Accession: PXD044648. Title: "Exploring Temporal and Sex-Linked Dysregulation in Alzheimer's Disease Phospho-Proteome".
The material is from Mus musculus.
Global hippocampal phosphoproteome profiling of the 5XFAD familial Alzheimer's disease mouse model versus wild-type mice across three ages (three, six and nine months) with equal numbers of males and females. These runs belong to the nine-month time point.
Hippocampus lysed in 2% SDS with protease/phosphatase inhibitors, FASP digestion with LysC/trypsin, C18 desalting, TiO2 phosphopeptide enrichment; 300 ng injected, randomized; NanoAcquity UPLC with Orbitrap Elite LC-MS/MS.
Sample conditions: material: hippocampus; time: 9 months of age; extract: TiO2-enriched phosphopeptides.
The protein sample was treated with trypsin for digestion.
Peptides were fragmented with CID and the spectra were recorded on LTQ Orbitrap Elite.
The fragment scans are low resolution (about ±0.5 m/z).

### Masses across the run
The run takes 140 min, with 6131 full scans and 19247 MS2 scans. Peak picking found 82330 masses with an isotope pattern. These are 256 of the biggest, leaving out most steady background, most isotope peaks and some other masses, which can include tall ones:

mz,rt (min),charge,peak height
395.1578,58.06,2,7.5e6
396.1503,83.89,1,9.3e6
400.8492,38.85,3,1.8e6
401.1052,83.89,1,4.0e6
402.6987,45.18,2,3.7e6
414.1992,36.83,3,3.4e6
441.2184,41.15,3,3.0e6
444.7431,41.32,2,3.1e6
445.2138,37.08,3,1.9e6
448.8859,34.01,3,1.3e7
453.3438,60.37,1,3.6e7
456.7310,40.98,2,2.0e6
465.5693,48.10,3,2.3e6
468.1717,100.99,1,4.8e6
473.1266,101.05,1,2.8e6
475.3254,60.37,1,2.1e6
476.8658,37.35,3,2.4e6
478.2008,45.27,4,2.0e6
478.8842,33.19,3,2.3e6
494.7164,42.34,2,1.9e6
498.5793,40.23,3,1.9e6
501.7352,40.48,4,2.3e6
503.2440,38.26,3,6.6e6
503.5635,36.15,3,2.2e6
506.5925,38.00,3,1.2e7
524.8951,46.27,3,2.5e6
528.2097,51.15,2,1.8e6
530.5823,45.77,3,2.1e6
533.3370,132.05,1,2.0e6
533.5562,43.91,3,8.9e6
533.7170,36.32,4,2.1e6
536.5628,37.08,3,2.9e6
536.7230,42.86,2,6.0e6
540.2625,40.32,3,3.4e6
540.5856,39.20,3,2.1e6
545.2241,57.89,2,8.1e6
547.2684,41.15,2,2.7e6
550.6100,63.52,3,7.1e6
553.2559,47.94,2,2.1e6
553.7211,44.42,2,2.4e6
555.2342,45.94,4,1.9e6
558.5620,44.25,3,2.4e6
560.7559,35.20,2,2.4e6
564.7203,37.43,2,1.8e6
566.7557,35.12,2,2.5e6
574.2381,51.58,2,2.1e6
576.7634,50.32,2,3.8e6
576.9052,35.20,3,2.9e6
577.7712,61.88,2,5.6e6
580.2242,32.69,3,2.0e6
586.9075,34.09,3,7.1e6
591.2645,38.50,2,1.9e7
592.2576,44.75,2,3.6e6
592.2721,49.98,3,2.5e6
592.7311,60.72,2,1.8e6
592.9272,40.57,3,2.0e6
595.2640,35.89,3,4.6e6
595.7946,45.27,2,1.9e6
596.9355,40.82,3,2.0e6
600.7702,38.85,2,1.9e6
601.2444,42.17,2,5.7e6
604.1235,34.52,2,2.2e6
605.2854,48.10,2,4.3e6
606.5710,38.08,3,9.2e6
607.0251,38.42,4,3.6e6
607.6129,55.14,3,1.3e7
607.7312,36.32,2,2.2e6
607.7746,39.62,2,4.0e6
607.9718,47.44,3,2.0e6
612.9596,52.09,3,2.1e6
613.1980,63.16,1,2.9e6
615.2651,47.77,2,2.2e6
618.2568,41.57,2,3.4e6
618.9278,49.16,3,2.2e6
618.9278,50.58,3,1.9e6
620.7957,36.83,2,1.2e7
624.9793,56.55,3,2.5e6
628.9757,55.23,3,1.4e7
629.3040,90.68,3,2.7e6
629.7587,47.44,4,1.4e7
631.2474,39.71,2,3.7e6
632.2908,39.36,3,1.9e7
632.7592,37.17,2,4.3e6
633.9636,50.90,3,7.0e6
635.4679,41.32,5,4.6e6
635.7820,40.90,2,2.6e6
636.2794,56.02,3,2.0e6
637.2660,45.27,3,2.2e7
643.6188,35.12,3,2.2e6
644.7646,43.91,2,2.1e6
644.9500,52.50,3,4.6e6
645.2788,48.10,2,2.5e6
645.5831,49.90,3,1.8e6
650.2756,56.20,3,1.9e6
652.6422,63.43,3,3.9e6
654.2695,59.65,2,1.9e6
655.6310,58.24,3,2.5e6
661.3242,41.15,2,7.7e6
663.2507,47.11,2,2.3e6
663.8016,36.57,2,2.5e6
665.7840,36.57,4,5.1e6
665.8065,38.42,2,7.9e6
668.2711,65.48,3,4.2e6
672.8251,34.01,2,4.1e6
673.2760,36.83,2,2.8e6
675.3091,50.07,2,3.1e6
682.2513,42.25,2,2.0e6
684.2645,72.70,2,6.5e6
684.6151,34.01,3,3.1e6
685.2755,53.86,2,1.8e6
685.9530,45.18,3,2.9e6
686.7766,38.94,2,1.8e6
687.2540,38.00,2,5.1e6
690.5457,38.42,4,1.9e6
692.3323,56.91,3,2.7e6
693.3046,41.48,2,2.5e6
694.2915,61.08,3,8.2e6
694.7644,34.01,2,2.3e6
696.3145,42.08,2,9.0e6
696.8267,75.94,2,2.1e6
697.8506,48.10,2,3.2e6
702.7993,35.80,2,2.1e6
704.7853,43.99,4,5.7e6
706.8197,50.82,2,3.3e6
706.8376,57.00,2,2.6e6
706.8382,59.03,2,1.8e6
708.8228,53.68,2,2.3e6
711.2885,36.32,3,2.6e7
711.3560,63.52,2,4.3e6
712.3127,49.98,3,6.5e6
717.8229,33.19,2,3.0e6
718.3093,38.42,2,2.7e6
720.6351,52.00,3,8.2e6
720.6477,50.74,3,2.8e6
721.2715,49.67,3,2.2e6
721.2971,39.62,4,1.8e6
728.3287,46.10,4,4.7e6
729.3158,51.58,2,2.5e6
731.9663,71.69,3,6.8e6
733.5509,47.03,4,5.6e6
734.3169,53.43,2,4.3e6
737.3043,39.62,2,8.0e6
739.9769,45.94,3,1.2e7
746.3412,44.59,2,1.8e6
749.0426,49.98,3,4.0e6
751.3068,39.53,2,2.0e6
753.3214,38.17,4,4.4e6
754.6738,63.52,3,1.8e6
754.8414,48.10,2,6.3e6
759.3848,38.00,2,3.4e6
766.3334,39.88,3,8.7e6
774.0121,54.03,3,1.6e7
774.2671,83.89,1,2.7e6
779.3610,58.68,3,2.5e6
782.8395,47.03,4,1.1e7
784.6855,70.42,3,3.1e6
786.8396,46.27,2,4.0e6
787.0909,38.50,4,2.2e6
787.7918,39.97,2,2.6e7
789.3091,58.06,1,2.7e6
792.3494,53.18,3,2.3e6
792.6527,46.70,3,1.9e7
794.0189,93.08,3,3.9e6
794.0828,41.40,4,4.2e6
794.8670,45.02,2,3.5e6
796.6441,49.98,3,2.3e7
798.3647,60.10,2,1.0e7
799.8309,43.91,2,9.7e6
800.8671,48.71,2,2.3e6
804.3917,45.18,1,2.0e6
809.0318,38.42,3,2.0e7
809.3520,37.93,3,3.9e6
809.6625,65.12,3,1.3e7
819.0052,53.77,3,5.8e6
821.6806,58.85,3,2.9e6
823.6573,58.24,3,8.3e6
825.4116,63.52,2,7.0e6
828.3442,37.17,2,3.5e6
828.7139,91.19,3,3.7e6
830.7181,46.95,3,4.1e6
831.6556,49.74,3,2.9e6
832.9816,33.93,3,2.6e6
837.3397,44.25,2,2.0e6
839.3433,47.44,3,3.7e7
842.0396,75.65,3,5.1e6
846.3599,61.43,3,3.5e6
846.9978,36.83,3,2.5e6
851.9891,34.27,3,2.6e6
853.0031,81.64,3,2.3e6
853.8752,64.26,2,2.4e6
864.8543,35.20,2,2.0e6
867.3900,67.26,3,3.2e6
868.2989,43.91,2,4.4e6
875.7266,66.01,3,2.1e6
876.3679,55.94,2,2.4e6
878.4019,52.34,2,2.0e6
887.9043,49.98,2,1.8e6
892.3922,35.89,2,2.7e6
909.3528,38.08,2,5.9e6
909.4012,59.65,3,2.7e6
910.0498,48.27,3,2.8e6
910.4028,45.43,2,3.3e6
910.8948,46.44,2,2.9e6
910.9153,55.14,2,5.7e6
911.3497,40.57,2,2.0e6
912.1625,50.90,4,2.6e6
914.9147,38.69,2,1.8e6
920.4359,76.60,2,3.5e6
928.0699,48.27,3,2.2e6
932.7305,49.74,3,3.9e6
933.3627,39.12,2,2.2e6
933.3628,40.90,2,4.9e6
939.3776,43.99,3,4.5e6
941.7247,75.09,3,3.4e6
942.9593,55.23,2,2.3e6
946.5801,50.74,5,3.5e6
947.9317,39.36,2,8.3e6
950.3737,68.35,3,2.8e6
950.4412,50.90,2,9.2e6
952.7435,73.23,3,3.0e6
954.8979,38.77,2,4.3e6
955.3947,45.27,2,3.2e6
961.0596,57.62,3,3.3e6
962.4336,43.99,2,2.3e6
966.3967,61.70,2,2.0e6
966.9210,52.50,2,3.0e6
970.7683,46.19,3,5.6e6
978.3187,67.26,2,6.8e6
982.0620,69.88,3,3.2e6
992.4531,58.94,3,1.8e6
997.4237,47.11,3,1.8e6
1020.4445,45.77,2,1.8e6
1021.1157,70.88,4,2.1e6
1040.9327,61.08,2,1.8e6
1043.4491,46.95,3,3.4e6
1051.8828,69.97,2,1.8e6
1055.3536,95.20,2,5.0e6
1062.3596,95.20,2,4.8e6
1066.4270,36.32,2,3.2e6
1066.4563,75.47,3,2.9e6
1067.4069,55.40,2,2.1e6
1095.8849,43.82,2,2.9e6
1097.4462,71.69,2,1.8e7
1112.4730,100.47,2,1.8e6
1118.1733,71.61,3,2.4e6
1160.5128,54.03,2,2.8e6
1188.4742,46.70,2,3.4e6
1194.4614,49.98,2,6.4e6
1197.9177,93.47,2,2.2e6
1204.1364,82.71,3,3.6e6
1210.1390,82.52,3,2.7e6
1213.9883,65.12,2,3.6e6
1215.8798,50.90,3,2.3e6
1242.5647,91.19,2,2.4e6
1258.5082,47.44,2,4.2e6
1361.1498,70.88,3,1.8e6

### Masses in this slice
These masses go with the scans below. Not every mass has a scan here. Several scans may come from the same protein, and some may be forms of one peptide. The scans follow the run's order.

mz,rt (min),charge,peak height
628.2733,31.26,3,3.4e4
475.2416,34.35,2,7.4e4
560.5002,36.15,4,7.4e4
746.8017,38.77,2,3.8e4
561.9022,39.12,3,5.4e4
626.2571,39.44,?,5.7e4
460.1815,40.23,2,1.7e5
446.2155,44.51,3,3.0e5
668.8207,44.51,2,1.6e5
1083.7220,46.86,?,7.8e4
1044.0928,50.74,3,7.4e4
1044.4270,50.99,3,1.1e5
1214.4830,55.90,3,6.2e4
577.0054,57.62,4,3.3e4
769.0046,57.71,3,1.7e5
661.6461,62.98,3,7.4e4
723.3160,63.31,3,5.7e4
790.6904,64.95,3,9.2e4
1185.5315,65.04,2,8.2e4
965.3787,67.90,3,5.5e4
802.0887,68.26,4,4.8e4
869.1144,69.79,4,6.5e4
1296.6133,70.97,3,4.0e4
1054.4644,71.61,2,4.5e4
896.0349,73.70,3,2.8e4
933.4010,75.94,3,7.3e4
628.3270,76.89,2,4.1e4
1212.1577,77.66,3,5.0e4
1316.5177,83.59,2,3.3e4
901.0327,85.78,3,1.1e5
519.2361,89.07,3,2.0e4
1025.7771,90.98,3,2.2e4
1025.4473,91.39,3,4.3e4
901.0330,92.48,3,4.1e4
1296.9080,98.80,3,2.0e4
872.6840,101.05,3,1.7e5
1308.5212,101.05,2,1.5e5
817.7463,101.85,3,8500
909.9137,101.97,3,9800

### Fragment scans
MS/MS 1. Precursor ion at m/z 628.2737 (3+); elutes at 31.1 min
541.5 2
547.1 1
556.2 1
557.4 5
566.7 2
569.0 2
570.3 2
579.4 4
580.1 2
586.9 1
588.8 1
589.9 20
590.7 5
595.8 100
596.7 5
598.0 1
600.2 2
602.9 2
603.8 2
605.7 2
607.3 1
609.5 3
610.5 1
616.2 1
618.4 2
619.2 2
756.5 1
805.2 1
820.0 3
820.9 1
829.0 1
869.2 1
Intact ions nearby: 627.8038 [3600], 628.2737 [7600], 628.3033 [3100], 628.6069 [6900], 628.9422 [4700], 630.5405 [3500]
Plausible peptides:
#1 DRQEQQRAS[+79.9663]EEGGGQK	90%
Source protein: Golgi membrane protein 1 (Golm1, Q91XA2)
Peak annotations: 820.0 b15-H3PO4++, 589.9 y15+++ or b9++, 595.8 parent-H3PO4+++

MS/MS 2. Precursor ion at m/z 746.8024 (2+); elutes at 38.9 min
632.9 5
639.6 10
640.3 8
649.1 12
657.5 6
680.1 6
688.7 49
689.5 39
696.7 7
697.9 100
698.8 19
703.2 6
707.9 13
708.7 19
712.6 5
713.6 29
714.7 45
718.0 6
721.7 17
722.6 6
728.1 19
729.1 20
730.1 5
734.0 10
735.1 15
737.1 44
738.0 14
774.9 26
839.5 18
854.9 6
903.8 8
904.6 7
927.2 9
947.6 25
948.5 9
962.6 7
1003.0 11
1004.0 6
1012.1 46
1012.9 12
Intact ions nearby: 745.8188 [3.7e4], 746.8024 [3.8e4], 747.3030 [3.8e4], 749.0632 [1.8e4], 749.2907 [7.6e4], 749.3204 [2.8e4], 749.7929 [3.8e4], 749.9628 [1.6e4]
Plausible peptides:
#1 GEAAKLS[+79.9663]PS[+79.9663]SEEK	40%
#2 GEAAKLS[+79.9663]PSS[+79.9663]EEK	40%
#3 GEAAKLSPS[+79.9663]S[+79.9663]EEK	10%
Source protein: DnaJ homolog subfamily B member 2 (Dnajb2, Q9QYI5)
Peak annotations (best match): 697.9 parent-H3PO4++

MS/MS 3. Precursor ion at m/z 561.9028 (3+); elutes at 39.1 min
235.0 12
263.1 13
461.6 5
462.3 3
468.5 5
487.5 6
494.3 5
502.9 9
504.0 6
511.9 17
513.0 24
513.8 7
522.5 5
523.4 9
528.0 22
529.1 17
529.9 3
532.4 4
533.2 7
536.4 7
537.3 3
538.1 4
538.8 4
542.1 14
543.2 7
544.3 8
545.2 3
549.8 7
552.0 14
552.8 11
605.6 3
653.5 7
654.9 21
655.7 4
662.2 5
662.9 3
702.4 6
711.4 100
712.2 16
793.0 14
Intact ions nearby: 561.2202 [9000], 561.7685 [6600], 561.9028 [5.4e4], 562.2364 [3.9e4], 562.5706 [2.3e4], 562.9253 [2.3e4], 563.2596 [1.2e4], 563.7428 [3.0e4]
Plausible peptides:
#1 VYIS[+79.9663]S[+79.9663]PHSSPAHNK	40%
#2 VYIS[+79.9663]SPHS[+79.9663]SPAHNK	20%
#3 VYIS[+79.9663]SPHSS[+79.9663]PAHNK	15%
#4 VYISS[+79.9663]PHS[+79.9663]SPAHNK	10%
Source protein: WD repeat-containing protein 11 (Wdr11, Q8K1X1)
Peak annotations (best match): 653.5 y6, 654.9 y11++, 711.4 y12++, 793.0 y13++, 263.1 b2, 522.5 y10-H3PO4++, 605.6 y11-H3PO4++, 662.2 y12-H3PO4++, 235.0 a2 or y4++

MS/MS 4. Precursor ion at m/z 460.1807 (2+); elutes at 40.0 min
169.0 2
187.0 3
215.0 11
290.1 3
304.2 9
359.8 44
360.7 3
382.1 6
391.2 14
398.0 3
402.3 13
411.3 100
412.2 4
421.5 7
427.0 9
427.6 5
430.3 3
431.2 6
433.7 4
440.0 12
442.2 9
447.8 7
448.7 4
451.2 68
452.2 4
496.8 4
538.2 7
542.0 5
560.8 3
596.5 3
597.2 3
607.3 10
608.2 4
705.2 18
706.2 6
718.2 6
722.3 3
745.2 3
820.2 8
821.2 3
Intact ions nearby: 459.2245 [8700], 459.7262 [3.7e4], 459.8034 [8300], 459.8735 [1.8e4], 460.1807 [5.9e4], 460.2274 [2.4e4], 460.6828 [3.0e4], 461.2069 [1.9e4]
Plausible peptides:
#1 VDS[+79.9663]FTDR	99%
Source protein: Protein phosphatase 1E (Ppm1e, Q80TL0)
Peak annotations: 290.1 y2, 391.2 y3, 538.2 y4, 705.2 y5, 820.2 y6, 215.0 b2, 382.1 b3, 745.2 b6, 607.3 y5-H3PO4, 304.2 y5-H3PO4++, 722.3 y6-H3PO4, 431.2 b4-H3PO4, 187.0 a2, 411.3 parent-H3PO4++, 451.2 parent-H2O++, 608.2 y5-H3PO4 M+1, 706.2 y5 M+1, 821.2 y6 M+1

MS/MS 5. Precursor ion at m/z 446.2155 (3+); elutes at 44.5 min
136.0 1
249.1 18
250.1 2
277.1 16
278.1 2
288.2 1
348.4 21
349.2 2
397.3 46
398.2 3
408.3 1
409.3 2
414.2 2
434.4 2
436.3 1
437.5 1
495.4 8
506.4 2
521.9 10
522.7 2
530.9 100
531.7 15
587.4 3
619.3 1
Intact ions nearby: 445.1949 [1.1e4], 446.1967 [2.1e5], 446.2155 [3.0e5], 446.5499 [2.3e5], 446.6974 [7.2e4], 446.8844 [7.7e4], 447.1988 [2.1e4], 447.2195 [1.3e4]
Plausible peptides:
#1 YLATASTMDHAR	90%
Source protein: Myelin basic protein (Mbp, P04370)
Peak annotations: 495.4 y9++, 530.9 y10++, 587.4 y11++, 277.1 b2, 521.9 y10-H2O++, 249.1 a2, 348.4 b3 or y10-H2O+++

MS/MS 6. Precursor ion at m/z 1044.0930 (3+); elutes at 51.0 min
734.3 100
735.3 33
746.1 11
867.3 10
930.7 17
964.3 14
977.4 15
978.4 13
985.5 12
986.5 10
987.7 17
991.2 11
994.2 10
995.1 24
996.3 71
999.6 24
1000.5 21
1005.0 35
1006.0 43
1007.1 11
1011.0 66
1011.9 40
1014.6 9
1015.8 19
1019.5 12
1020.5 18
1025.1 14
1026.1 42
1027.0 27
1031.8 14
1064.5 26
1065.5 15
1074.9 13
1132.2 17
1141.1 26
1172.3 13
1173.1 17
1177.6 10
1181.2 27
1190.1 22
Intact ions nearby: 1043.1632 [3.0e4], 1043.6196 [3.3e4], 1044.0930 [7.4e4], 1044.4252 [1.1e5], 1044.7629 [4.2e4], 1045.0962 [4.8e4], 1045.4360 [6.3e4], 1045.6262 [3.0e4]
Plausible peptides:
#1 EDKS[+79.9663]PSEESTTTTS[+79.9663]PESISGSVPSSGSSGR	35%
#2 EDKSPS[+79.9663]EESTTTTS[+79.9663]PESISGSVPSSGSSGR	10%
Source protein: UV excision repair protein RAD23 homolog A (Rad23a, P54726), if the peptide is right
Peak annotations (best match): 734.3 y8, 1064.5 y12, 1177.6 y13, 746.1 y16++, 930.7 y19++, 1031.8 y21++, 1074.9 y22++, 1026.1 y22-H3PO4++, 964.3 b8-H2O, 977.4 y11 or b17++, 1011.0 parent-H3PO4+++, 735.3 y8 M+1, 1065.5 y12 M+1

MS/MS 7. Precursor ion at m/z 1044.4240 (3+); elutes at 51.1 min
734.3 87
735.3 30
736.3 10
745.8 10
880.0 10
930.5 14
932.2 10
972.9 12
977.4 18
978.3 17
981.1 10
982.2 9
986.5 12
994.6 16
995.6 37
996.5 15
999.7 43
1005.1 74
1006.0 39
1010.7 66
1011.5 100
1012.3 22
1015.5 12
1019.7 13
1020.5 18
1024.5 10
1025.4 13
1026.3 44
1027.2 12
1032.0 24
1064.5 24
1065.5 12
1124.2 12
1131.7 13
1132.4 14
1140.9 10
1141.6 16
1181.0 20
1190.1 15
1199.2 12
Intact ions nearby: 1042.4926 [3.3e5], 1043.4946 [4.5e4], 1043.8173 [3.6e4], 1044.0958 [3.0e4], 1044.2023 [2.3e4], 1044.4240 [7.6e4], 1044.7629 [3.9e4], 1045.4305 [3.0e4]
Plausible peptides:
#1 EDKS[+79.9663]PSEESTTTTS[+79.9663]PESISGSVPSSGSSGR picked at isotope +1	35%
#2 EDKSPS[+79.9663]EESTTTTS[+79.9663]PESISGSVPSSGSSGR picked at isotope +1	10%
#3 EDKSPSEES[+79.9663]TTTTS[+79.9663]PESISGSVPSSGSSGR picked at isotope +1	5%
Source protein: UV excision repair protein RAD23 homolog A (Rad23a, P54726), if the peptide is right
Peak annotations (best match): 734.3 y8, 1064.5 y12, 745.8 y16++, 880.0 y18++, 930.5 y19++, 981.1 y20++, 977.4 y11 or b17++, 1011.5 parent-H3PO4+++, 735.3 y8 M+1, 1065.5 y12 M+1

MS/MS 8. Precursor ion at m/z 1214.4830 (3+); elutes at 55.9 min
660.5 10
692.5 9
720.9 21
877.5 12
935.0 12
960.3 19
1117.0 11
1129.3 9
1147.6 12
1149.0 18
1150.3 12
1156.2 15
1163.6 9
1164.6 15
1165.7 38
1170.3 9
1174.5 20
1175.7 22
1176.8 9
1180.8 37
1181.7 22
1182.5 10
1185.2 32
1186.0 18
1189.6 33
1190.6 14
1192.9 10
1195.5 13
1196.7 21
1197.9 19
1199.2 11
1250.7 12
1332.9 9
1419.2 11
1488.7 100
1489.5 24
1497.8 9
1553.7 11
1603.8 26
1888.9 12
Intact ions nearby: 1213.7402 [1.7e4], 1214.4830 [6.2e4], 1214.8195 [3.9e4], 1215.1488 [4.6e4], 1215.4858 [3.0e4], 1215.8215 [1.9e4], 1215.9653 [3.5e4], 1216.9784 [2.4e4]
Plausible peptides:
#1 NSAYTEPGDSC[+57.0215]VDM[+15.9949]ETDPSEGPGPGDPAGGGT[+79.9663]PPAR	90%
Source protein: Voltage-dependent L-type calcium channel subunit beta-1 (Cacnb1, Q8R3Z5)
Peak annotations: 960.3 y10, 692.5 y15++, 720.9 y16++, 877.5 y19++, 935.0 y20++, 1180.8 y24++, 1488.7 y30++, 1603.8 y32++

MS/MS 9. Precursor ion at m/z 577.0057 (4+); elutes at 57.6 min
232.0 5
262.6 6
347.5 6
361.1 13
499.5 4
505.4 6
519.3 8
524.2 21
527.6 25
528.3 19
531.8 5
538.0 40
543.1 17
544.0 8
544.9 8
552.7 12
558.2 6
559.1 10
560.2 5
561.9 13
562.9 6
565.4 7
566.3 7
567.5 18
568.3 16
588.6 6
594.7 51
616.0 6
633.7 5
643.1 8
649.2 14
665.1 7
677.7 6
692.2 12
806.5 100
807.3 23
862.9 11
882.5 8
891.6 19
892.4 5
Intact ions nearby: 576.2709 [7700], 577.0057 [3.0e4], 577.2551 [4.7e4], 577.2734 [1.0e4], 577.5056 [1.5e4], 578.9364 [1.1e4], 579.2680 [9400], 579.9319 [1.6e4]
Plausible peptides:
#1 RPWPQHQC[+57.0215]S[+79.9663]APADLGYEGR	99%
Source protein: Protein phosphatase 1E (Ppm1e, Q80TL0)
Peak annotations: 232.0 y2, 361.1 y3, 524.2 y4, 262.6 y4++, 806.5 b13++, 538.0 b13+++, 862.9 b14++, 891.6 b15++, 594.7 b15+++, 649.2 b16+++, 692.2 b17+++, 519.3 b4-H2O, 616.0 b10-H3PO4++, 505.4 b13-H3PO4+++, 543.1 b14-H3PO4+++, 882.5 b15-H2O++, 552.7 parent-H3PO4++++

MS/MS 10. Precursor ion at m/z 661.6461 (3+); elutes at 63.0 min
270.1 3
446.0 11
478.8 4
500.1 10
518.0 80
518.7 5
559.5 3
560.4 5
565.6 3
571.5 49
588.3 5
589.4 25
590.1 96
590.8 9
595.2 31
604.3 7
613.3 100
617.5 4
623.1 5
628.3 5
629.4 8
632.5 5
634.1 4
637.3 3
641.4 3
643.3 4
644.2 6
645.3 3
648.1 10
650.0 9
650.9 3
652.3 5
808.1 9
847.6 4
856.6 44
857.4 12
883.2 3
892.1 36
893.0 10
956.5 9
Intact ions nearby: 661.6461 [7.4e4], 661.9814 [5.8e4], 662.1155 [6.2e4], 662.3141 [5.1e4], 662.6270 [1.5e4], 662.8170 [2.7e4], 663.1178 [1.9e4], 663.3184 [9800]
Plausible peptides: none found

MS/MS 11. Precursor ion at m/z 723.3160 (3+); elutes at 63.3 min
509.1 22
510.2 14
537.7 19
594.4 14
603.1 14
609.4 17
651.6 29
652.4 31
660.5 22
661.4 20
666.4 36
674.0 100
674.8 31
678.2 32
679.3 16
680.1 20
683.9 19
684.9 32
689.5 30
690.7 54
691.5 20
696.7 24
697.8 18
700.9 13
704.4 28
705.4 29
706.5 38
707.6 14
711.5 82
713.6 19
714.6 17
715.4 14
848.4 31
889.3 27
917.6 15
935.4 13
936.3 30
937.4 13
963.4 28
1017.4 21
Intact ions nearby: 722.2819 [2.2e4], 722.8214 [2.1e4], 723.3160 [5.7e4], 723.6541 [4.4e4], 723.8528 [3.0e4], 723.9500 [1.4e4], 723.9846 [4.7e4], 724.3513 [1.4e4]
Plausible peptides:
#1 ERHNS[+79.9663]VEC[+57.0215]LDGLDDISTK	90%
Source protein: G protein-activated inward rectifier potassium channel 1 (Kcnj3, P63250)
Peak annotations: 678.2 y6, 848.4 y8, 963.4 y9, 704.4 b5, 603.1 b9++, 689.5 b11++, 917.6 b15++, 705.4 b6-H3PO4, 594.4 b9-H2O++, 696.7 b12-H3PO4++, 690.7 parent-H3PO4+++, 679.3 y6 M+1

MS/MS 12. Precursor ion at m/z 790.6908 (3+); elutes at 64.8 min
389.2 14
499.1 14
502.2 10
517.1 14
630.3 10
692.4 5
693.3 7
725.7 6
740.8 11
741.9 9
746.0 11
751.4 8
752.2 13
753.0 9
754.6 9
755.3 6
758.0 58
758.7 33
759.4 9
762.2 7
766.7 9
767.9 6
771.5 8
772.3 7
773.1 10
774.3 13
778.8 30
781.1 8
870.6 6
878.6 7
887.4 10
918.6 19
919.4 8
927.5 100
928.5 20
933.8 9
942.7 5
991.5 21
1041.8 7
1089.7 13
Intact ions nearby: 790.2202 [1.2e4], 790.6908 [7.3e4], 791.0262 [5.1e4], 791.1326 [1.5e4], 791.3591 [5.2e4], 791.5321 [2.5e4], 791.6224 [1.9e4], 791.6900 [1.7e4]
Plausible peptides:
#1 ETTGGAPTM[+15.9949]S[+79.9663]PDLEQEQLTIR	85%
Source protein: Reticulon-3 (Rtn3, Q9ES97)
Peak annotations: 389.2 y3, 502.2 y4, 630.3 y5, 759.4 y6, 887.4 y7, 754.6 y12++, 927.5 y15++, 517.1 b6, 1041.8 b19++, 746.0 y12-H2O++, 918.6 y15-H2O++, 499.1 b6-H2O, 693.3 b14-H3PO4++, 991.5 y17++ or b18++, 758.0 parent-H3PO4+++

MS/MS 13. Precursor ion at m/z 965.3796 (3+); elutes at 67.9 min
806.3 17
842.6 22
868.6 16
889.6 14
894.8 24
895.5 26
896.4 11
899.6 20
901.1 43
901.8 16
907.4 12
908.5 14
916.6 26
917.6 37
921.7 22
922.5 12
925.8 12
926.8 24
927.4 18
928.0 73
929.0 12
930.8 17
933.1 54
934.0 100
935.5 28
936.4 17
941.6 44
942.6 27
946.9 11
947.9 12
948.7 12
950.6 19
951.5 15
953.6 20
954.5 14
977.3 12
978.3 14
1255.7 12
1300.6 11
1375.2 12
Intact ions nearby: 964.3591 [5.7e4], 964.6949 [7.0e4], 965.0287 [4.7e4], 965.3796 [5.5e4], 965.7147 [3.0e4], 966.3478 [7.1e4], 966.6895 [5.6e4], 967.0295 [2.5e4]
Plausible peptides:
#1 AVNVS[+79.9663]EESEWTENSFQGGQEDGGDDK	40%
#2 AVNVSEES[+79.9663]EWTENSFQGGQEDGGDDK	15%
Source protein: Protein phosphatase 1E (Ppm1e, Q80TL0), if the peptide is right
Peak annotations (best match): 977.3 y10, 842.6 y16++, 935.5 y17++, 895.5 b15++, 927.4 b9-H3PO4, 950.6 b16-H2O++, 933.1 parent-H3PO4+++

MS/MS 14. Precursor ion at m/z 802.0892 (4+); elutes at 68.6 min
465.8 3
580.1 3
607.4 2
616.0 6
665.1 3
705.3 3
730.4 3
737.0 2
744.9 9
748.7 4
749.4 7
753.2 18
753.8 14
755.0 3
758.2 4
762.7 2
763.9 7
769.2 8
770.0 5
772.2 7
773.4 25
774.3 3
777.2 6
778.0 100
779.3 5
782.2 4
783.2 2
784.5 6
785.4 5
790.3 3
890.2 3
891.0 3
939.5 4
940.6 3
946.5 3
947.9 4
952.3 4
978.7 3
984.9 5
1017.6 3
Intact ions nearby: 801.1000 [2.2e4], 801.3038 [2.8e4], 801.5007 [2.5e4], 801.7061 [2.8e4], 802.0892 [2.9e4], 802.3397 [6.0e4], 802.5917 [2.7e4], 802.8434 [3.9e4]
Plausible peptides:
#1 RPWPQHQC[+57.0215]S[+79.9663]APADLGYEGRVDS[+79.9663]FTDR	60%
#2 RPWPQHQC[+57.0215]S[+79.9663]APADLGYEGRVDSFT[+79.9663]DR	30%
Source protein: Protein phosphatase 1E (Ppm1e, Q80TL0)
Peak annotations (best match): 705.3 y5, 607.4 y5-H3PO4, 616.0 b10-H3PO4++, 778.0 parent-H3PO4++++

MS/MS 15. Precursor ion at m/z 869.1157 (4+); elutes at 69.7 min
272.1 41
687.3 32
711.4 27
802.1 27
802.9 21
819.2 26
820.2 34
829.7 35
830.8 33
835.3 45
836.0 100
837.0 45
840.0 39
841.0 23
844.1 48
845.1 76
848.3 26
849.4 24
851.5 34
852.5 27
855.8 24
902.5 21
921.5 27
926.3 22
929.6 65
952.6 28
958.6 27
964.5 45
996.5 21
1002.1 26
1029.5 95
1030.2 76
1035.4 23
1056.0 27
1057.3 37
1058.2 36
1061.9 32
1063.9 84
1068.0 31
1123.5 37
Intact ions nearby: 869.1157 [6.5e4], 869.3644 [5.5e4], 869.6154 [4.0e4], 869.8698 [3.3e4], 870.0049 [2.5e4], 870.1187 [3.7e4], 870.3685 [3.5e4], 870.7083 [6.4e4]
Plausible peptides:
#1 NGILAIEGTGSDVDDDMS[+79.9663]GDEKQDNESNVDPR picked at isotope +1	45%
#2 NGILAIEGTGS[+79.9663]DVDDDMSGDEKQDNESNVDPR picked at isotope +1	30%
#3 NGILAIEGTGSDVDDDMS[+79.9663]GDEKQDN[+0.9840]ESNVDPR	5%
Source protein: Ubiquitin carboxyl-terminal hydrolase 9X (Usp9x, P70398)
Peak annotations (best match): 272.1 y2, 687.3 y6, 802.1 y14++, 1123.5 y19++, 921.5 y25+++, 1002.1 y27+++, 711.4 b7, 926.3 b10, 851.5 b9-H2O, 964.5 b19++ or y26+++

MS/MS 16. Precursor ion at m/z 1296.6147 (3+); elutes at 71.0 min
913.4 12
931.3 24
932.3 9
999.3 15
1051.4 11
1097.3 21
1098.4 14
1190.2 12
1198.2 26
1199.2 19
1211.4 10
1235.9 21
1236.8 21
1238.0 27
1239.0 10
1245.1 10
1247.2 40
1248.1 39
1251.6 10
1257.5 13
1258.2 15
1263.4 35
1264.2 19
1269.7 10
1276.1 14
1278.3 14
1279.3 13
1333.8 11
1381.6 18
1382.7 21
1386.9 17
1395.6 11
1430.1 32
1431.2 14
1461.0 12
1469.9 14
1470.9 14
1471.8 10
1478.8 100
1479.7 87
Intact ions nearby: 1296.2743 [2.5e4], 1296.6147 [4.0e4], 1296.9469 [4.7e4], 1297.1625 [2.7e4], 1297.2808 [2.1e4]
Plausible peptides:
#1 ALDEVTSSQPPPPPPPPPPTQEAQETTPS[+79.9663]LDEELSK picked at isotope +1	35%
#2 ALDEVTSSQPPPPPPPPPPTQEAQETTPSLDEELS[+79.9663]K picked at isotope +1	15%
#3 ALDEVTSSQPPPPPPPPPPTQEAQETT[+79.9663]PSLDEELSK picked at isotope +1	10%
Source protein: Drebrin (Dbn1, Q9QXS6), if the peptide is right
Peak annotations (best match): 1097.3 y9, 1198.2 y10, 1381.6 y25++, 1430.1 y26++, 931.3 b9, 1395.6 b27++, 999.3 y9-H3PO4, 913.4 b9-H2O, 1235.9 y22++ or y23-H3PO4++, 1478.8 y27++ or b29-H3PO4++, 1263.4 parent-H3PO4+++, 932.3 b9 M+1, 1098.4 y9 M+1, 1199.2 y10 M+1

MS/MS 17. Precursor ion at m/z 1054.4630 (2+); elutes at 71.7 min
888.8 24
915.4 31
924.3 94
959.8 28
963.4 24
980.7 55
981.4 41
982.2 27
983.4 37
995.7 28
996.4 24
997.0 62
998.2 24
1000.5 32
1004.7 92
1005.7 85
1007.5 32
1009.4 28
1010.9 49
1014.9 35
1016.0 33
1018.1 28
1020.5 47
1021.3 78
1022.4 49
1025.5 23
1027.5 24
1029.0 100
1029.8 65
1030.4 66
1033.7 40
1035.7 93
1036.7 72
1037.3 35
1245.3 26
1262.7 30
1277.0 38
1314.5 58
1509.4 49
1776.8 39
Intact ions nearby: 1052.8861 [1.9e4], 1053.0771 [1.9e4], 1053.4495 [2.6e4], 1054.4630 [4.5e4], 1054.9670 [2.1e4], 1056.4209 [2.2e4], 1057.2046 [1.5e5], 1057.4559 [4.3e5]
Plausible peptides:
#1 EAAGGNDSSGATS[+79.9663]PINPAVALE	45%
#2 EAAGGNDS[+79.9663]SGATSPINPAVALE	5%
Source protein: Neural cell adhesion molecule L1 (L1cam, P11627), if the peptide is right
Peak annotations (best match): 1262.7 y12, 1018.1 b12, 1509.4 b16, 1776.8 b19

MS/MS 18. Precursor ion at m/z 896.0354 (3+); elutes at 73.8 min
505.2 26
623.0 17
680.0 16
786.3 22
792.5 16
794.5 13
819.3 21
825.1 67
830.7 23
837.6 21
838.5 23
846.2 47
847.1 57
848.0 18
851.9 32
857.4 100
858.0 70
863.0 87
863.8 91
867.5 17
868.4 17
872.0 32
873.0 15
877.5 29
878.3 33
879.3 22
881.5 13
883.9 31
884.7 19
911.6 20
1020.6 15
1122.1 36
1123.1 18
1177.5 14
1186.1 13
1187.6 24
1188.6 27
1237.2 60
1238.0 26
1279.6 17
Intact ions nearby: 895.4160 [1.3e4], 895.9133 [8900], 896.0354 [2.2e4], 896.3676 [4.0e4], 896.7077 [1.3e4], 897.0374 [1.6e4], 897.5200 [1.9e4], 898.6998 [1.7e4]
Plausible peptides:
#1 NVTESS[+79.9663]SFSGGDNPHVLYS[+79.9663]PEFR	10%
#2 NVTES[+79.9663]SSFSGGDNPHVLYS[+79.9663]PEFR	10%
#3 NVTESSS[+79.9663]FSGGDNPHVLYS[+79.9663]PEFR	10%
#4 NVTESS[+79.9663]S[+79.9663]FSGGDNPHVLYSPEFR	10%
Source protein: Myelin-associated glycoprotein (Mag, P20917), if the peptide is right
Peak annotations (best match): 878.3 y6, 1122.1 y19++, 1237.2 y21++, 825.1 y21+++, 858.0 y22+++, 1177.5 y20-H2O++, 863.8 parent-H3PO4+++, 879.3 y6 M+1

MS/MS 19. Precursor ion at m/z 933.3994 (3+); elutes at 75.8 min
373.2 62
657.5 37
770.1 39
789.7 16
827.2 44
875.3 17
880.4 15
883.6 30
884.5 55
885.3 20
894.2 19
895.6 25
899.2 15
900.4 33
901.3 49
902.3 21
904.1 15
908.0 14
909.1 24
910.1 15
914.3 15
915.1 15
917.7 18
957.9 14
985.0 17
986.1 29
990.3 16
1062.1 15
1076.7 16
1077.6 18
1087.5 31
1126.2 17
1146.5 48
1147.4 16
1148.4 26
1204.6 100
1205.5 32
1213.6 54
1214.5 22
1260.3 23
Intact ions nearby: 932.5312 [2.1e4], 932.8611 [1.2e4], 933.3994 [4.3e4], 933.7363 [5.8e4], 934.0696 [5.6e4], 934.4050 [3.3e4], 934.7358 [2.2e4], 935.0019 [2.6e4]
Plausible peptides:
#1 [-17.0265]-QSS[+79.9663]MDSEGNFNPQPVDTSNITIPEK	30%
#2 [-17.0265]-QS[+79.9663]SMDSEGNFNPQPVDTSNITIPEK	30%
#3 [-17.0265]-QSSMDS[+79.9663]EGNFNPQPVDTSNITIPEK	25%
Source protein: Ryanodine receptor 2 (Ryr2, E9Q401)
Peak annotations (best match): 373.2 y3, 657.5 y12++, 770.1 y14++, 827.2 y15++, 957.9 y17++, 986.1 y18++, 1146.5 b10, 1260.3 b11, 899.2 b16++, 1213.6 b22++, 1204.6 b22-H2O++, 900.4 y16++ or b17-H3PO4++, 1147.4 b10 M+1

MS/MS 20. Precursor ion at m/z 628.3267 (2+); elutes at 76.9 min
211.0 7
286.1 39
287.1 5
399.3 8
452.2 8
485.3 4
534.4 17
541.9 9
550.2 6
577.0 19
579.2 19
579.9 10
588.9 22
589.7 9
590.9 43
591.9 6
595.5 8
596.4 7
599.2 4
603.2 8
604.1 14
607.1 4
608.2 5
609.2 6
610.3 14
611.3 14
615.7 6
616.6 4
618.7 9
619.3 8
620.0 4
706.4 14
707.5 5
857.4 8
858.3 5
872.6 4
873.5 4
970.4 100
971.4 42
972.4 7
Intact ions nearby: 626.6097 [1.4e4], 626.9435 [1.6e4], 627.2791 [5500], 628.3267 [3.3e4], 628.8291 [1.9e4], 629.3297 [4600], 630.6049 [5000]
Plausible peptides:
#1 LDGLT[+79.9663]PPPLPR	90%
Source protein: Protein-cysteine N-palmitoyltransferase HHAT (Hhat, Q8BMT9)
Peak annotations: 857.4 y7, 970.4 y8, 286.1 b3, 399.3 b4, 872.6 y8-H3PO4, 211.0 b2-H2O, 579.2 y5 or b6-H3PO4, 619.3 parent-H2O++, 858.3 y7 M+1, 971.4 y8 M+1

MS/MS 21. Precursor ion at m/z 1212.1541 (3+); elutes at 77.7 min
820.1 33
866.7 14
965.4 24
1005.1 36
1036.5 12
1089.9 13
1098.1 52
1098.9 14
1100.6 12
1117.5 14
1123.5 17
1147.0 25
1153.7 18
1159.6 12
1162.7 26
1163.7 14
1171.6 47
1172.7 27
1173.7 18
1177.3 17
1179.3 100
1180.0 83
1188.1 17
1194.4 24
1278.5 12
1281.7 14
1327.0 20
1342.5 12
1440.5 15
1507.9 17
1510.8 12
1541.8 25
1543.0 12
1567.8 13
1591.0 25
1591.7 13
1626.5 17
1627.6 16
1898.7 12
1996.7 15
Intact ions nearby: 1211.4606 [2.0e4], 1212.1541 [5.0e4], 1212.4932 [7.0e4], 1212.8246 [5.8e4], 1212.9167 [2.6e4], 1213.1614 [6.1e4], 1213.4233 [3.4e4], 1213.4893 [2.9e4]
Plausible peptides:
#1 LSQT[+79.9663]ASEDS[+79.9663]DVFGEADAIQNN[+0.9840]GTSAEDTAVTDSK	75%
#2 LSQT[+79.9663]ASEDS[+79.9663]DVFGEADAIQN[+0.9840]NGTSAEDTAVTDSK	15%
Source protein: Myelin basic protein (Mbp, P04370)
Peak annotations (best match): 965.4 y9, 1036.5 y10, 1123.5 y11, 1281.7 y13, 1510.8 y15, 820.1 y16++, 1005.1 y20++, 1098.1 y22++, 1171.6 y23++, 1278.5 y25++, 1194.4 b10, 1440.5 b12, 1626.5 b14, 1996.7 b18, 1507.9 b28++, 1162.7 y23-H2O++, 1342.5 b12-H3PO4, 1898.7 b18-H3PO4, 1177.3 b10-NH3 or b21++, 1179.3 parent-H3PO4+++, 1627.6 b14 M+1

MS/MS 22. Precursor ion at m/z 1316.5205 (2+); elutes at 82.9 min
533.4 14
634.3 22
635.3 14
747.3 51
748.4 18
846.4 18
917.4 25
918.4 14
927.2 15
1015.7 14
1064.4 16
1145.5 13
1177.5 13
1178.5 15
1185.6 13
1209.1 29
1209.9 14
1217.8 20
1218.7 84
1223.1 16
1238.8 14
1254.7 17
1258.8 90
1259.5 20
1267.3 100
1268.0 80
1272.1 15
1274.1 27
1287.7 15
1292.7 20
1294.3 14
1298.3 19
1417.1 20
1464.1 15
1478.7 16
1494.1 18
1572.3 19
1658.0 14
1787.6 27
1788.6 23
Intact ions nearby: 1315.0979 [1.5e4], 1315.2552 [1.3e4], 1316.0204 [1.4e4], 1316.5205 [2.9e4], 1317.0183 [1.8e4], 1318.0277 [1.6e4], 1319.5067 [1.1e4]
Plausible peptides:
#1 YVEDTDGS[+79.9663]S[+79.9663]PEDLM[+15.9949]AVLTGAEEK	65%
#2 YVEDT[+79.9663]DGSS[+79.9663]PEDLM[+15.9949]AVLTGAEEK	20%
Source protein: Reticulon-3 (Rtn3, Q9ES97), if the peptide is right
Peak annotations (best match): 533.4 y5, 634.3 y6, 747.3 y7, 846.4 y8, 917.4 y9, 1064.4 y10, 1177.5 y11, 1292.7 y12, 1185.6 y21++, 1787.6 b16-H3PO4, 1267.3 parent-H3PO4++, 748.4 y7 M+1, 918.4 y9 M+1, 1788.6 b16-H3PO4 M+1

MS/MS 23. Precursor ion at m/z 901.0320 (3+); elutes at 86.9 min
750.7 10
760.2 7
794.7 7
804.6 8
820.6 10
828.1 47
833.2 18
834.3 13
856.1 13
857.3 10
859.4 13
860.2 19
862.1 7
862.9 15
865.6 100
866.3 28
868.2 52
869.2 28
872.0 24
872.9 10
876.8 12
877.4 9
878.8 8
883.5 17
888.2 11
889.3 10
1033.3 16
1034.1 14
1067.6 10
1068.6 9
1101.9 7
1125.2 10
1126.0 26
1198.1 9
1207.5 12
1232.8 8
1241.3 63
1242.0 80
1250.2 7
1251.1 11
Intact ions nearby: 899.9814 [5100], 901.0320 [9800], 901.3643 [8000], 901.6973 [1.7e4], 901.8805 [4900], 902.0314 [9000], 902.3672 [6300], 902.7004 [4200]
Plausible peptides:
#1 DKEETEGNES[+79.9663]SEATS[+79.9663]PVNAIYSLA	15%
#2 DKEETEGNESS[+79.9663]EATS[+79.9663]PVNAIYSLA	10%
#3 DKEETEGNESSEATS[+79.9663]PVNAIYS[+79.9663]LA	10%
#4 DKEETEGNES[+79.9663]S[+79.9663]EATSPVNAIYSLA	10%
Source protein: Neurofascin (Nfasc, Q810U3), if the peptide is right
Peak annotations (best match): 794.7 b14++, 1033.3 b18++, 1125.2 b20++, 1250.2 b22++, 877.4 b16-H3PO4++, 1241.3 b22-H2O++, 868.2 parent-H3PO4+++

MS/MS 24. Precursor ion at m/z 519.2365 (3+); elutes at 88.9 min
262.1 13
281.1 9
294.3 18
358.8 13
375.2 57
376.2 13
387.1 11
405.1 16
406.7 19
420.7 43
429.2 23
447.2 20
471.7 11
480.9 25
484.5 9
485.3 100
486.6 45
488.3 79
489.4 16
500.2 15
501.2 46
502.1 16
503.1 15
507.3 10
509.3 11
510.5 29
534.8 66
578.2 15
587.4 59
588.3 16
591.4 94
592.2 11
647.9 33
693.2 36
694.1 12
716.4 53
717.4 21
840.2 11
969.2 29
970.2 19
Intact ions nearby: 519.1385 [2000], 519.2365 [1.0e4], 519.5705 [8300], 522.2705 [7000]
Plausible peptides:
#1 DSPES[+79.9663]PFEVIIDK	55%
#2 DS[+79.9663]PESPFEVIIDK	40%
Source protein: Reticulon-3 (Rtn3, Q9ES97)
Peak annotations (best match): 262.1 y2, 375.2 y3, 488.3 y4, 587.4 y5, 294.3 y5++, 716.4 y6, 358.8 y6++, 480.9 y8++, 429.2 b4, 693.2 b6, 840.2 b7, 420.7 b7++, 969.2 b8, 485.3 b8++, 534.8 b9++, 591.4 b10++, 647.9 b11++, 578.2 b5-H2O, 486.6 parent-H3PO4+++, 376.2 y3 M+1, 489.4 y4 M+1, 588.3 y5 M+1, 694.1 b6 M+1, 717.4 y6 M+1, 970.2 b8 M+1

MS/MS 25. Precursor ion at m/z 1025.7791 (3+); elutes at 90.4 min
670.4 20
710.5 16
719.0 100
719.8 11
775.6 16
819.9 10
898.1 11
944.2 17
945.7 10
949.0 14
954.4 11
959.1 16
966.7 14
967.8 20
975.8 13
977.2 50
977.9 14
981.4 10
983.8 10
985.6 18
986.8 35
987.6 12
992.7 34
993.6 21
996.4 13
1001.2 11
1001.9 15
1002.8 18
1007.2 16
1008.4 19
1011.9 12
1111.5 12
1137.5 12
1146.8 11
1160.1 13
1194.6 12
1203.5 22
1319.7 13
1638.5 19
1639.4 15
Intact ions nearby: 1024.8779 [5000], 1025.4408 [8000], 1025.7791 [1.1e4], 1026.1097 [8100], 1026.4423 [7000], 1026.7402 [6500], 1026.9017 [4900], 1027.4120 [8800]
Plausible peptides:
#1 C[+57.0215]YDS[+79.9663]PPSS[+79.9663]PEMNIPSLNNQLPVDAIR picked at isotope +1	35%
#2 C[+57.0215]YDS[+79.9663]PPS[+79.9663]SPEMNIPSLNNQLPVDAIR picked at isotope +1	10%
#3 C[+57.0215]YDSPPS[+79.9663]S[+79.9663]PEMNIPSLNNQLPVDAIR picked at isotope +1	5%
Source protein: Protein PALS2 (Pals2, Q9JLB0), if the peptide is right
Peak annotations (best match): 670.4 y6, 719.0 y13++, 775.6 y14++, 898.1 y16++, 1638.5 b13, 819.9 b13++, 1146.8 b19++, 1203.5 b20++, 1137.5 b19-H2O++ or y21-H3PO4++, 992.7 parent-H3PO4+++, 1639.4 b13 M+1

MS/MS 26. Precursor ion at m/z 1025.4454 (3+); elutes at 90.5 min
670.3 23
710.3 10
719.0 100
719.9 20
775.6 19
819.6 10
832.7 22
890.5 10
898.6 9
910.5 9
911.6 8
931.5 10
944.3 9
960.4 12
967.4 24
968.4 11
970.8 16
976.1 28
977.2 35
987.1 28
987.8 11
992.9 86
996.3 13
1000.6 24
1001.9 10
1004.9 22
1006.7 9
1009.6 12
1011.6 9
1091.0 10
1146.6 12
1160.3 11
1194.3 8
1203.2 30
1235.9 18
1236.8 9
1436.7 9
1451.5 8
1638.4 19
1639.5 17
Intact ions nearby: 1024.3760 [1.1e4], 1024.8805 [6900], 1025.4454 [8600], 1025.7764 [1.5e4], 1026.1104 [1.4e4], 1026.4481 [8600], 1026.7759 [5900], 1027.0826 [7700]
Plausible peptides:
#1 C[+57.0215]YDS[+79.9663]PPSS[+79.9663]PEMNIPSLNNQLPVDAIR	40%
#2 C[+57.0215]YDS[+79.9663]PPS[+79.9663]SPEMNIPSLNNQLPVDAIR	10%
#3 C[+57.0215]YDSPPS[+79.9663]S[+79.9663]PEMNIPSLNNQLPVDAIR	5%
Source protein: Protein PALS2 (Pals2, Q9JLB0), if the peptide is right
Peak annotations (best match): 670.3 y6, 1436.7 y13, 719.0 y13++, 775.6 y14++, 832.7 y15++, 1638.4 b13, 1146.6 b19++, 1203.2 b20++, 819.6 b14-H3PO4++ or b13++, 992.9 parent-H3PO4+++, 1639.5 b13 M+1

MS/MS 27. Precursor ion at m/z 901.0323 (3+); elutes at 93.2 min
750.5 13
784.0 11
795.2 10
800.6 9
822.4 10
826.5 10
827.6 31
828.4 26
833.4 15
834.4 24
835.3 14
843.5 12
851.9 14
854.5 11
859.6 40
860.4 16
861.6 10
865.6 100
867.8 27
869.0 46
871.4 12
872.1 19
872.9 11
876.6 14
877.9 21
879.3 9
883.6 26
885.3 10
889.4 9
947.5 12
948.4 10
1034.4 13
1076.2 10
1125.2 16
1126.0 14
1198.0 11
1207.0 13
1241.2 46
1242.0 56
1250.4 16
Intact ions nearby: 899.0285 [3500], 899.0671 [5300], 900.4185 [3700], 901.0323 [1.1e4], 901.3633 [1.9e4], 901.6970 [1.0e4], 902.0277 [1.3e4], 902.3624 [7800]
Plausible peptides:
#1 DKEETEGNES[+79.9663]S[+79.9663]EATSPVNAIYSLA	20%
#2 DKEET[+79.9663]EGNES[+79.9663]SEATSPVNAIYSLA	15%
#3 DKEET[+79.9663]EGNESS[+79.9663]EATSPVNAIYSLA	15%
#4 DKEETEGNES[+79.9663]SEATS[+79.9663]PVNAIYSLA	10%
Source protein: Neurofascin (Nfasc, Q810U3), if the peptide is right
Peak annotations (best match): 947.5 y9, 1034.4 y10, 784.0 b13++, 834.4 b14++, 1125.2 b20++, 833.4 y8-NH3, 885.3 b8-H2O, 1076.2 b20-H3PO4++, 1241.2 b22-H2O++

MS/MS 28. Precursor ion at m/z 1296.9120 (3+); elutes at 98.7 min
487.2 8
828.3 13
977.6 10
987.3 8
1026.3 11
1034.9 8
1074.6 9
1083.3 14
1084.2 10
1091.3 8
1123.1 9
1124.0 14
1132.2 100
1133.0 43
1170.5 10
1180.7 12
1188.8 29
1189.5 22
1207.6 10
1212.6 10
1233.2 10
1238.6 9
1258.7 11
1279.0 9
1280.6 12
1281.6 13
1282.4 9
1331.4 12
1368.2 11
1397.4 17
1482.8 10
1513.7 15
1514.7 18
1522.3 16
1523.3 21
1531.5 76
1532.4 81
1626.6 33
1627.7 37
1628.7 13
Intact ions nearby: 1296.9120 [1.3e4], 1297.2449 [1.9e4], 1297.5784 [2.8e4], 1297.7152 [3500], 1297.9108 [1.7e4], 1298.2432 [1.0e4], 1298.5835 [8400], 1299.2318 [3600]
Plausible peptides:
#1 ESGLDYYPPSQYLLPVLEQDGAENTQDS[+79.9663]PDGPASR	55%
Source protein: E3 ubiquitin-protein ligase LRSAM1 (Lrsam1, Q80ZI6), if the peptide is right
Peak annotations: 487.2 y5, 977.6 y18++, 1132.2 y21++, 1188.8 y22++, 1482.8 y27++, 1531.5 y28++, 828.3 b7, 1513.7 b13, 1626.6 b14, 1034.9 y20-H3PO4++, 1074.6 y20-H2O++, 1123.1 y21-H2O++, 1522.3 y28-H2O++, 1331.4 b24-H2O++, 1083.3 y21-H3PO4++ or y20++, 1627.7 b14 M+1

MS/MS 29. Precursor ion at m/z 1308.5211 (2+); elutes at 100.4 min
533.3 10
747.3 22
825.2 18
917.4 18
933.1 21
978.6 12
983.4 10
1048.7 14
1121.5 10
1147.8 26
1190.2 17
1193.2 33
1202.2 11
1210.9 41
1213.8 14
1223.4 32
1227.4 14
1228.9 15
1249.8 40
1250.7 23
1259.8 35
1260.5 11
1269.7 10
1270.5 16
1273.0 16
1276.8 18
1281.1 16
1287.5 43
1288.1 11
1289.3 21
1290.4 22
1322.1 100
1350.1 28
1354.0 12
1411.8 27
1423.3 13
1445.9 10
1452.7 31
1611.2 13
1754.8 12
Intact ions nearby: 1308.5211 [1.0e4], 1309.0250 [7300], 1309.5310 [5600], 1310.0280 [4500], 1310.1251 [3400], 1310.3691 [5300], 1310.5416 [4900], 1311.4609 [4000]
Plausible peptides:
#1 YVEDTDGS[+79.9663]S[+79.9663]PEDLMAVLTGAEEK	60%
#2 YVEDT[+79.9663]DGSS[+79.9663]PEDLMAVLTGAEEK	20%
#3 YVEDT[+79.9663]DGS[+79.9663]SPEDLMAVLTGAEEK	5%
Source protein: Reticulon-3 (Rtn3, Q9ES97)
Peak annotations (best match): 533.3 y5, 747.3 y7, 917.4 y9, 1048.7 y10, 1276.8 y12, 1227.4 y22++, 1193.2 b10-H2O, 1259.8 parent-H3PO4++

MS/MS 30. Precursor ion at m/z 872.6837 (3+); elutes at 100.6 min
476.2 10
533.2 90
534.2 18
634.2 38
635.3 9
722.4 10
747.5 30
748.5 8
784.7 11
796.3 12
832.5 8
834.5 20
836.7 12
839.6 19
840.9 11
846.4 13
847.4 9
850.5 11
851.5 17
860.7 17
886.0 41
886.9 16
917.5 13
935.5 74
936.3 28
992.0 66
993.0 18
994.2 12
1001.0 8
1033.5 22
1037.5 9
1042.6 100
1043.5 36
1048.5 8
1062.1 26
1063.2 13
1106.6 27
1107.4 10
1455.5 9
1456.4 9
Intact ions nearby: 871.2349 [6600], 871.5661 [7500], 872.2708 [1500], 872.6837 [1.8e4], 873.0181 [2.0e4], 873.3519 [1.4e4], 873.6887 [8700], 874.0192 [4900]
Plausible peptides:
#1 YVEDTDGS[+79.9663]S[+79.9663]PEDLMAVLTGAEEK	45%
#2 YVEDT[+79.9663]DGSS[+79.9663]PEDLMAVLTGAEEK	25%
#3 Y[+79.9663]VEDTDGSS[+79.9663]PEDLMAVLTGAEEK	10%
#4 YVEDT[+79.9663]DGS[+79.9663]SPEDLMAVLTGAEEK	5%
Source protein: Reticulon-3 (Rtn3, Q9ES97)
Peak annotations (best match): 476.2 y4, 533.2 y5, 634.2 y6, 747.5 y7, 846.4 y8, 917.5 y9, 1048.5 y10, 1455.5 b12, 784.7 b13++, 850.5 b14++, 886.0 b15++, 935.5 b16++, 992.0 b17++, 1042.6 b18++, 1106.6 b20++, 836.7 b15-H3PO4++, 1033.5 b18-H2O++, 1062.1 b19-H2O++, 534.2 y5 M+1, 635.3 y6 M+1, 748.5 y7 M+1, 847.4 y8 M+1, 1456.4 b12 M+1

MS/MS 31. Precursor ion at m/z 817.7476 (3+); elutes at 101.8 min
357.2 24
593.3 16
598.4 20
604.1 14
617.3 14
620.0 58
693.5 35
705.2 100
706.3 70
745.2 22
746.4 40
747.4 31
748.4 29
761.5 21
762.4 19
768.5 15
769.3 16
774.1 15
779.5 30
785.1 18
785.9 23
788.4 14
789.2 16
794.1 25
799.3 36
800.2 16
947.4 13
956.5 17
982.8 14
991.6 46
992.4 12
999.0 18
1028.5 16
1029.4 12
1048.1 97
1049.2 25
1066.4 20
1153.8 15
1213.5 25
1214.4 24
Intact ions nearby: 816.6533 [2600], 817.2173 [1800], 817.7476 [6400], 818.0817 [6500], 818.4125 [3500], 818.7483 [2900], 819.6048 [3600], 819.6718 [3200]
Plausible peptides:
#1 VIST[+79.9663]PPT[+79.9663]PIFPISDDIGAIPIK	30%
#2 VIS[+79.9663]TPPT[+79.9663]PIFPISDDIGAIPIK	15%
#3 VIS[+79.9663]T[+79.9663]PPTPIFPISDDIGAIPIK	15%
Source protein: Receptor-type tyrosine-protein phosphatase zeta (Ptprz1, B9EKR1), if the peptide is right
Peak annotations (best match): 357.2 y3, 598.4 y6, 1028.5 y10, 620.0 y12++, 693.5 y13++, 1066.4 b9, 1213.5 b10, 991.6 b18++, 1048.1 b19++, 999.0 b19-H3PO4++, 785.1 parent-H3PO4+++, 1029.4 y10 M+1

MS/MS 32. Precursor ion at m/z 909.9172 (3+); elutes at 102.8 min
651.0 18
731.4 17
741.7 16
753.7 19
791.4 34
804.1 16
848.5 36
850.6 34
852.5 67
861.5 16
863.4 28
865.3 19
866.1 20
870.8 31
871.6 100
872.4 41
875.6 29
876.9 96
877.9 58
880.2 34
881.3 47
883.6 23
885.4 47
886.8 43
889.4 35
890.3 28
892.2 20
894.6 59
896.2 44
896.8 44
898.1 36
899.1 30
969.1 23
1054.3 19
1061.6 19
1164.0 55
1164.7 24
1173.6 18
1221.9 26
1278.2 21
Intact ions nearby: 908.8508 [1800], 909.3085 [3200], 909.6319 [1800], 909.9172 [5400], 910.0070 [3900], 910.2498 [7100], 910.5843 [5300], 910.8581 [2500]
Plausible peptides: no reliable match

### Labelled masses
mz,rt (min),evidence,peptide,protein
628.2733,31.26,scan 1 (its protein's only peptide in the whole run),DRQEQQRAS[+79.9663]EEGGGQK,Golm1 (rests on one peptide)
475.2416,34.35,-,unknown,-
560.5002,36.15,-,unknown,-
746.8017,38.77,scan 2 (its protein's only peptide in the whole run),GEAAKLS[+79.9663]PS[+79.9663]SEEK (site uncertain),Dnajb2 (rests on one peptide)
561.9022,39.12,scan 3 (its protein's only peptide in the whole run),VYIS[+79.9663]S[+79.9663]PHSSPAHNK (site uncertain),Wdr11 (rests on one peptide)
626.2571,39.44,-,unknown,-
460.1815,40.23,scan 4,VDS[+79.9663]FTDR,Ppm1e
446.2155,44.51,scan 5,YLATASTMDHAR,Mbp
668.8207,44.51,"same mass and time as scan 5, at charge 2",YLATASTMDHAR,Mbp
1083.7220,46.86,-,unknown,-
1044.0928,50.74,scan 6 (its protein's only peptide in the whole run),EDKS[+79.9663]PSEESTTTTS[+79.9663]PESISGSVPSSGSSGR (only a guess),"Rad23a, if the peptide is right (rests on one peptide)"
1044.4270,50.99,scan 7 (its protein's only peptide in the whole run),EDKS[+79.9663]PSEESTTTTS[+79.9663]PESISGSVPSSGSSGR picked at isotope +1 (only a guess),"Rad23a, if the peptide is right (rests on one peptide)"
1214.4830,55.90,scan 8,NSAYTEPGDSC[+57.0215]VDM[+15.9949]ETDPSEGPGPGDPAGGGT[+79.9663]PPAR,Cacnb1
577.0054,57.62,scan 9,RPWPQHQC[+57.0215]S[+79.9663]APADLGYEGR,Ppm1e
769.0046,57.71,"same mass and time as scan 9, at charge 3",RPWPQHQC[+57.0215]S[+79.9663]APADLGYEGR,Ppm1e
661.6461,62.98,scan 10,unknown,-
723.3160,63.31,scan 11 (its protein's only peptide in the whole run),ERHNS[+79.9663]VEC[+57.0215]LDGLDDISTK,Kcnj3 (rests on one peptide)
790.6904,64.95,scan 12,ETTGGAPTM[+15.9949]S[+79.9663]PDLEQEQLTIR,Rtn3
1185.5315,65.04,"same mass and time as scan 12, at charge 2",ETTGGAPTM[+15.9949]S[+79.9663]PDLEQEQLTIR,Rtn3
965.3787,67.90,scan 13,AVNVS[+79.9663]EESEWTENSFQGGQEDGGDDK (only a guess),"Ppm1e, if the peptide is right"
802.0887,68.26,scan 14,RPWPQHQC[+57.0215]S[+79.9663]APADLGYEGRVDS[+79.9663]FTDR (site uncertain),Ppm1e
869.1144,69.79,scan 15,NGILAIEGTGSDVDDDMS[+79.9663]GDEKQDNESNVDPR picked at isotope +1 (modification uncertain),Usp9x
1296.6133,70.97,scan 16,ALDEVTSSQPPPPPPPPPPTQEAQETTPS[+79.9663]LDEELSK picked at isotope +1 (only a guess),"Dbn1, if the peptide is right"
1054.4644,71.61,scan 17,EAAGGNDSSGATS[+79.9663]PINPAVALE (only a guess),"L1cam, if the peptide is right"
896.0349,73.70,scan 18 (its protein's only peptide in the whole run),NVTESS[+79.9663]SFSGGDNPHVLYS[+79.9663]PEFR (only a guess),"Mag, if the peptide is right (rests on one peptide)"
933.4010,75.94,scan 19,[-17.0265]-QSS[+79.9663]MDSEGNFNPQPVDTSNITIPEK (site uncertain),Ryr2
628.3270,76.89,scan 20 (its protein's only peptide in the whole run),LDGLT[+79.9663]PPPLPR,Hhat (rests on one peptide)
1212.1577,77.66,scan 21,LSQT[+79.9663]ASEDS[+79.9663]DVFGEADAIQNN[+0.9840]GTSAEDTAVTDSK (uncertain),Mbp
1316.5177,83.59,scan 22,YVEDTDGS[+79.9663]S[+79.9663]PEDLM[+15.9949]AVLTGAEEK (uncertain),"Rtn3, if the peptide is right"
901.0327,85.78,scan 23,DKEETEGNES[+79.9663]SEATS[+79.9663]PVNAIYSLA (only a guess),"Nfasc, if the peptide is right"
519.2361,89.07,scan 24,DSPES[+79.9663]PFEVIIDK (site uncertain),Rtn3
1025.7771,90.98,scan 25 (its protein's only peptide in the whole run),C[+57.0215]YDS[+79.9663]PPSS[+79.9663]PEMNIPSLNNQLPVDAIR picked at isotope +1 (only a guess),"Pals2, if the peptide is right (rests on one peptide)"
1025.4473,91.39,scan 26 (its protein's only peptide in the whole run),C[+57.0215]YDS[+79.9663]PPSS[+79.9663]PEMNIPSLNNQLPVDAIR (only a guess),"Pals2, if the peptide is right (rests on one peptide)"
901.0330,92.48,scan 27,DKEETEGNES[+79.9663]S[+79.9663]EATSPVNAIYSLA (only a guess),"Nfasc, if the peptide is right"
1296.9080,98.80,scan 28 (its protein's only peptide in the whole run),ESGLDYYPPSQYLLPVLEQDGAENTQDS[+79.9663]PDGPASR (uncertain),"Lrsam1, if the peptide is right (rests on one peptide)"
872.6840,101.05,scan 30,YVEDTDGS[+79.9663]S[+79.9663]PEDLMAVLTGAEEK (site uncertain),Rtn3
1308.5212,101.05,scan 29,YVEDTDGS[+79.9663]S[+79.9663]PEDLMAVLTGAEEK (site uncertain),Rtn3
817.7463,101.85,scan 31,VIST[+79.9663]PPT[+79.9663]PIFPISDDIGAIPIK (only a guess),"Ptprz1, if the peptide is right"
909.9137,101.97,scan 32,unknown,-

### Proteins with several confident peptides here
- Scans 4, 9 and 14: 3 peptides of Protein phosphatase 1E (Ppm1e, Q80TL0). These scans cover residues 524-549 of its 749 residues. Scan 13 may belong here too.
- Scans 5 and 21: 2 peptides of Myelin basic protein (Mbp, P04370). These scans cover residues 35-68 and 146-157 of its 250 residues.
- Scans 12, 24, 29 and 30: 3 peptides of Reticulon-3 (Rtn3, Q9ES97). These scans cover residues 229-241, 589-611 and 664-684 of its 964 residues. Scan 22 may belong here too.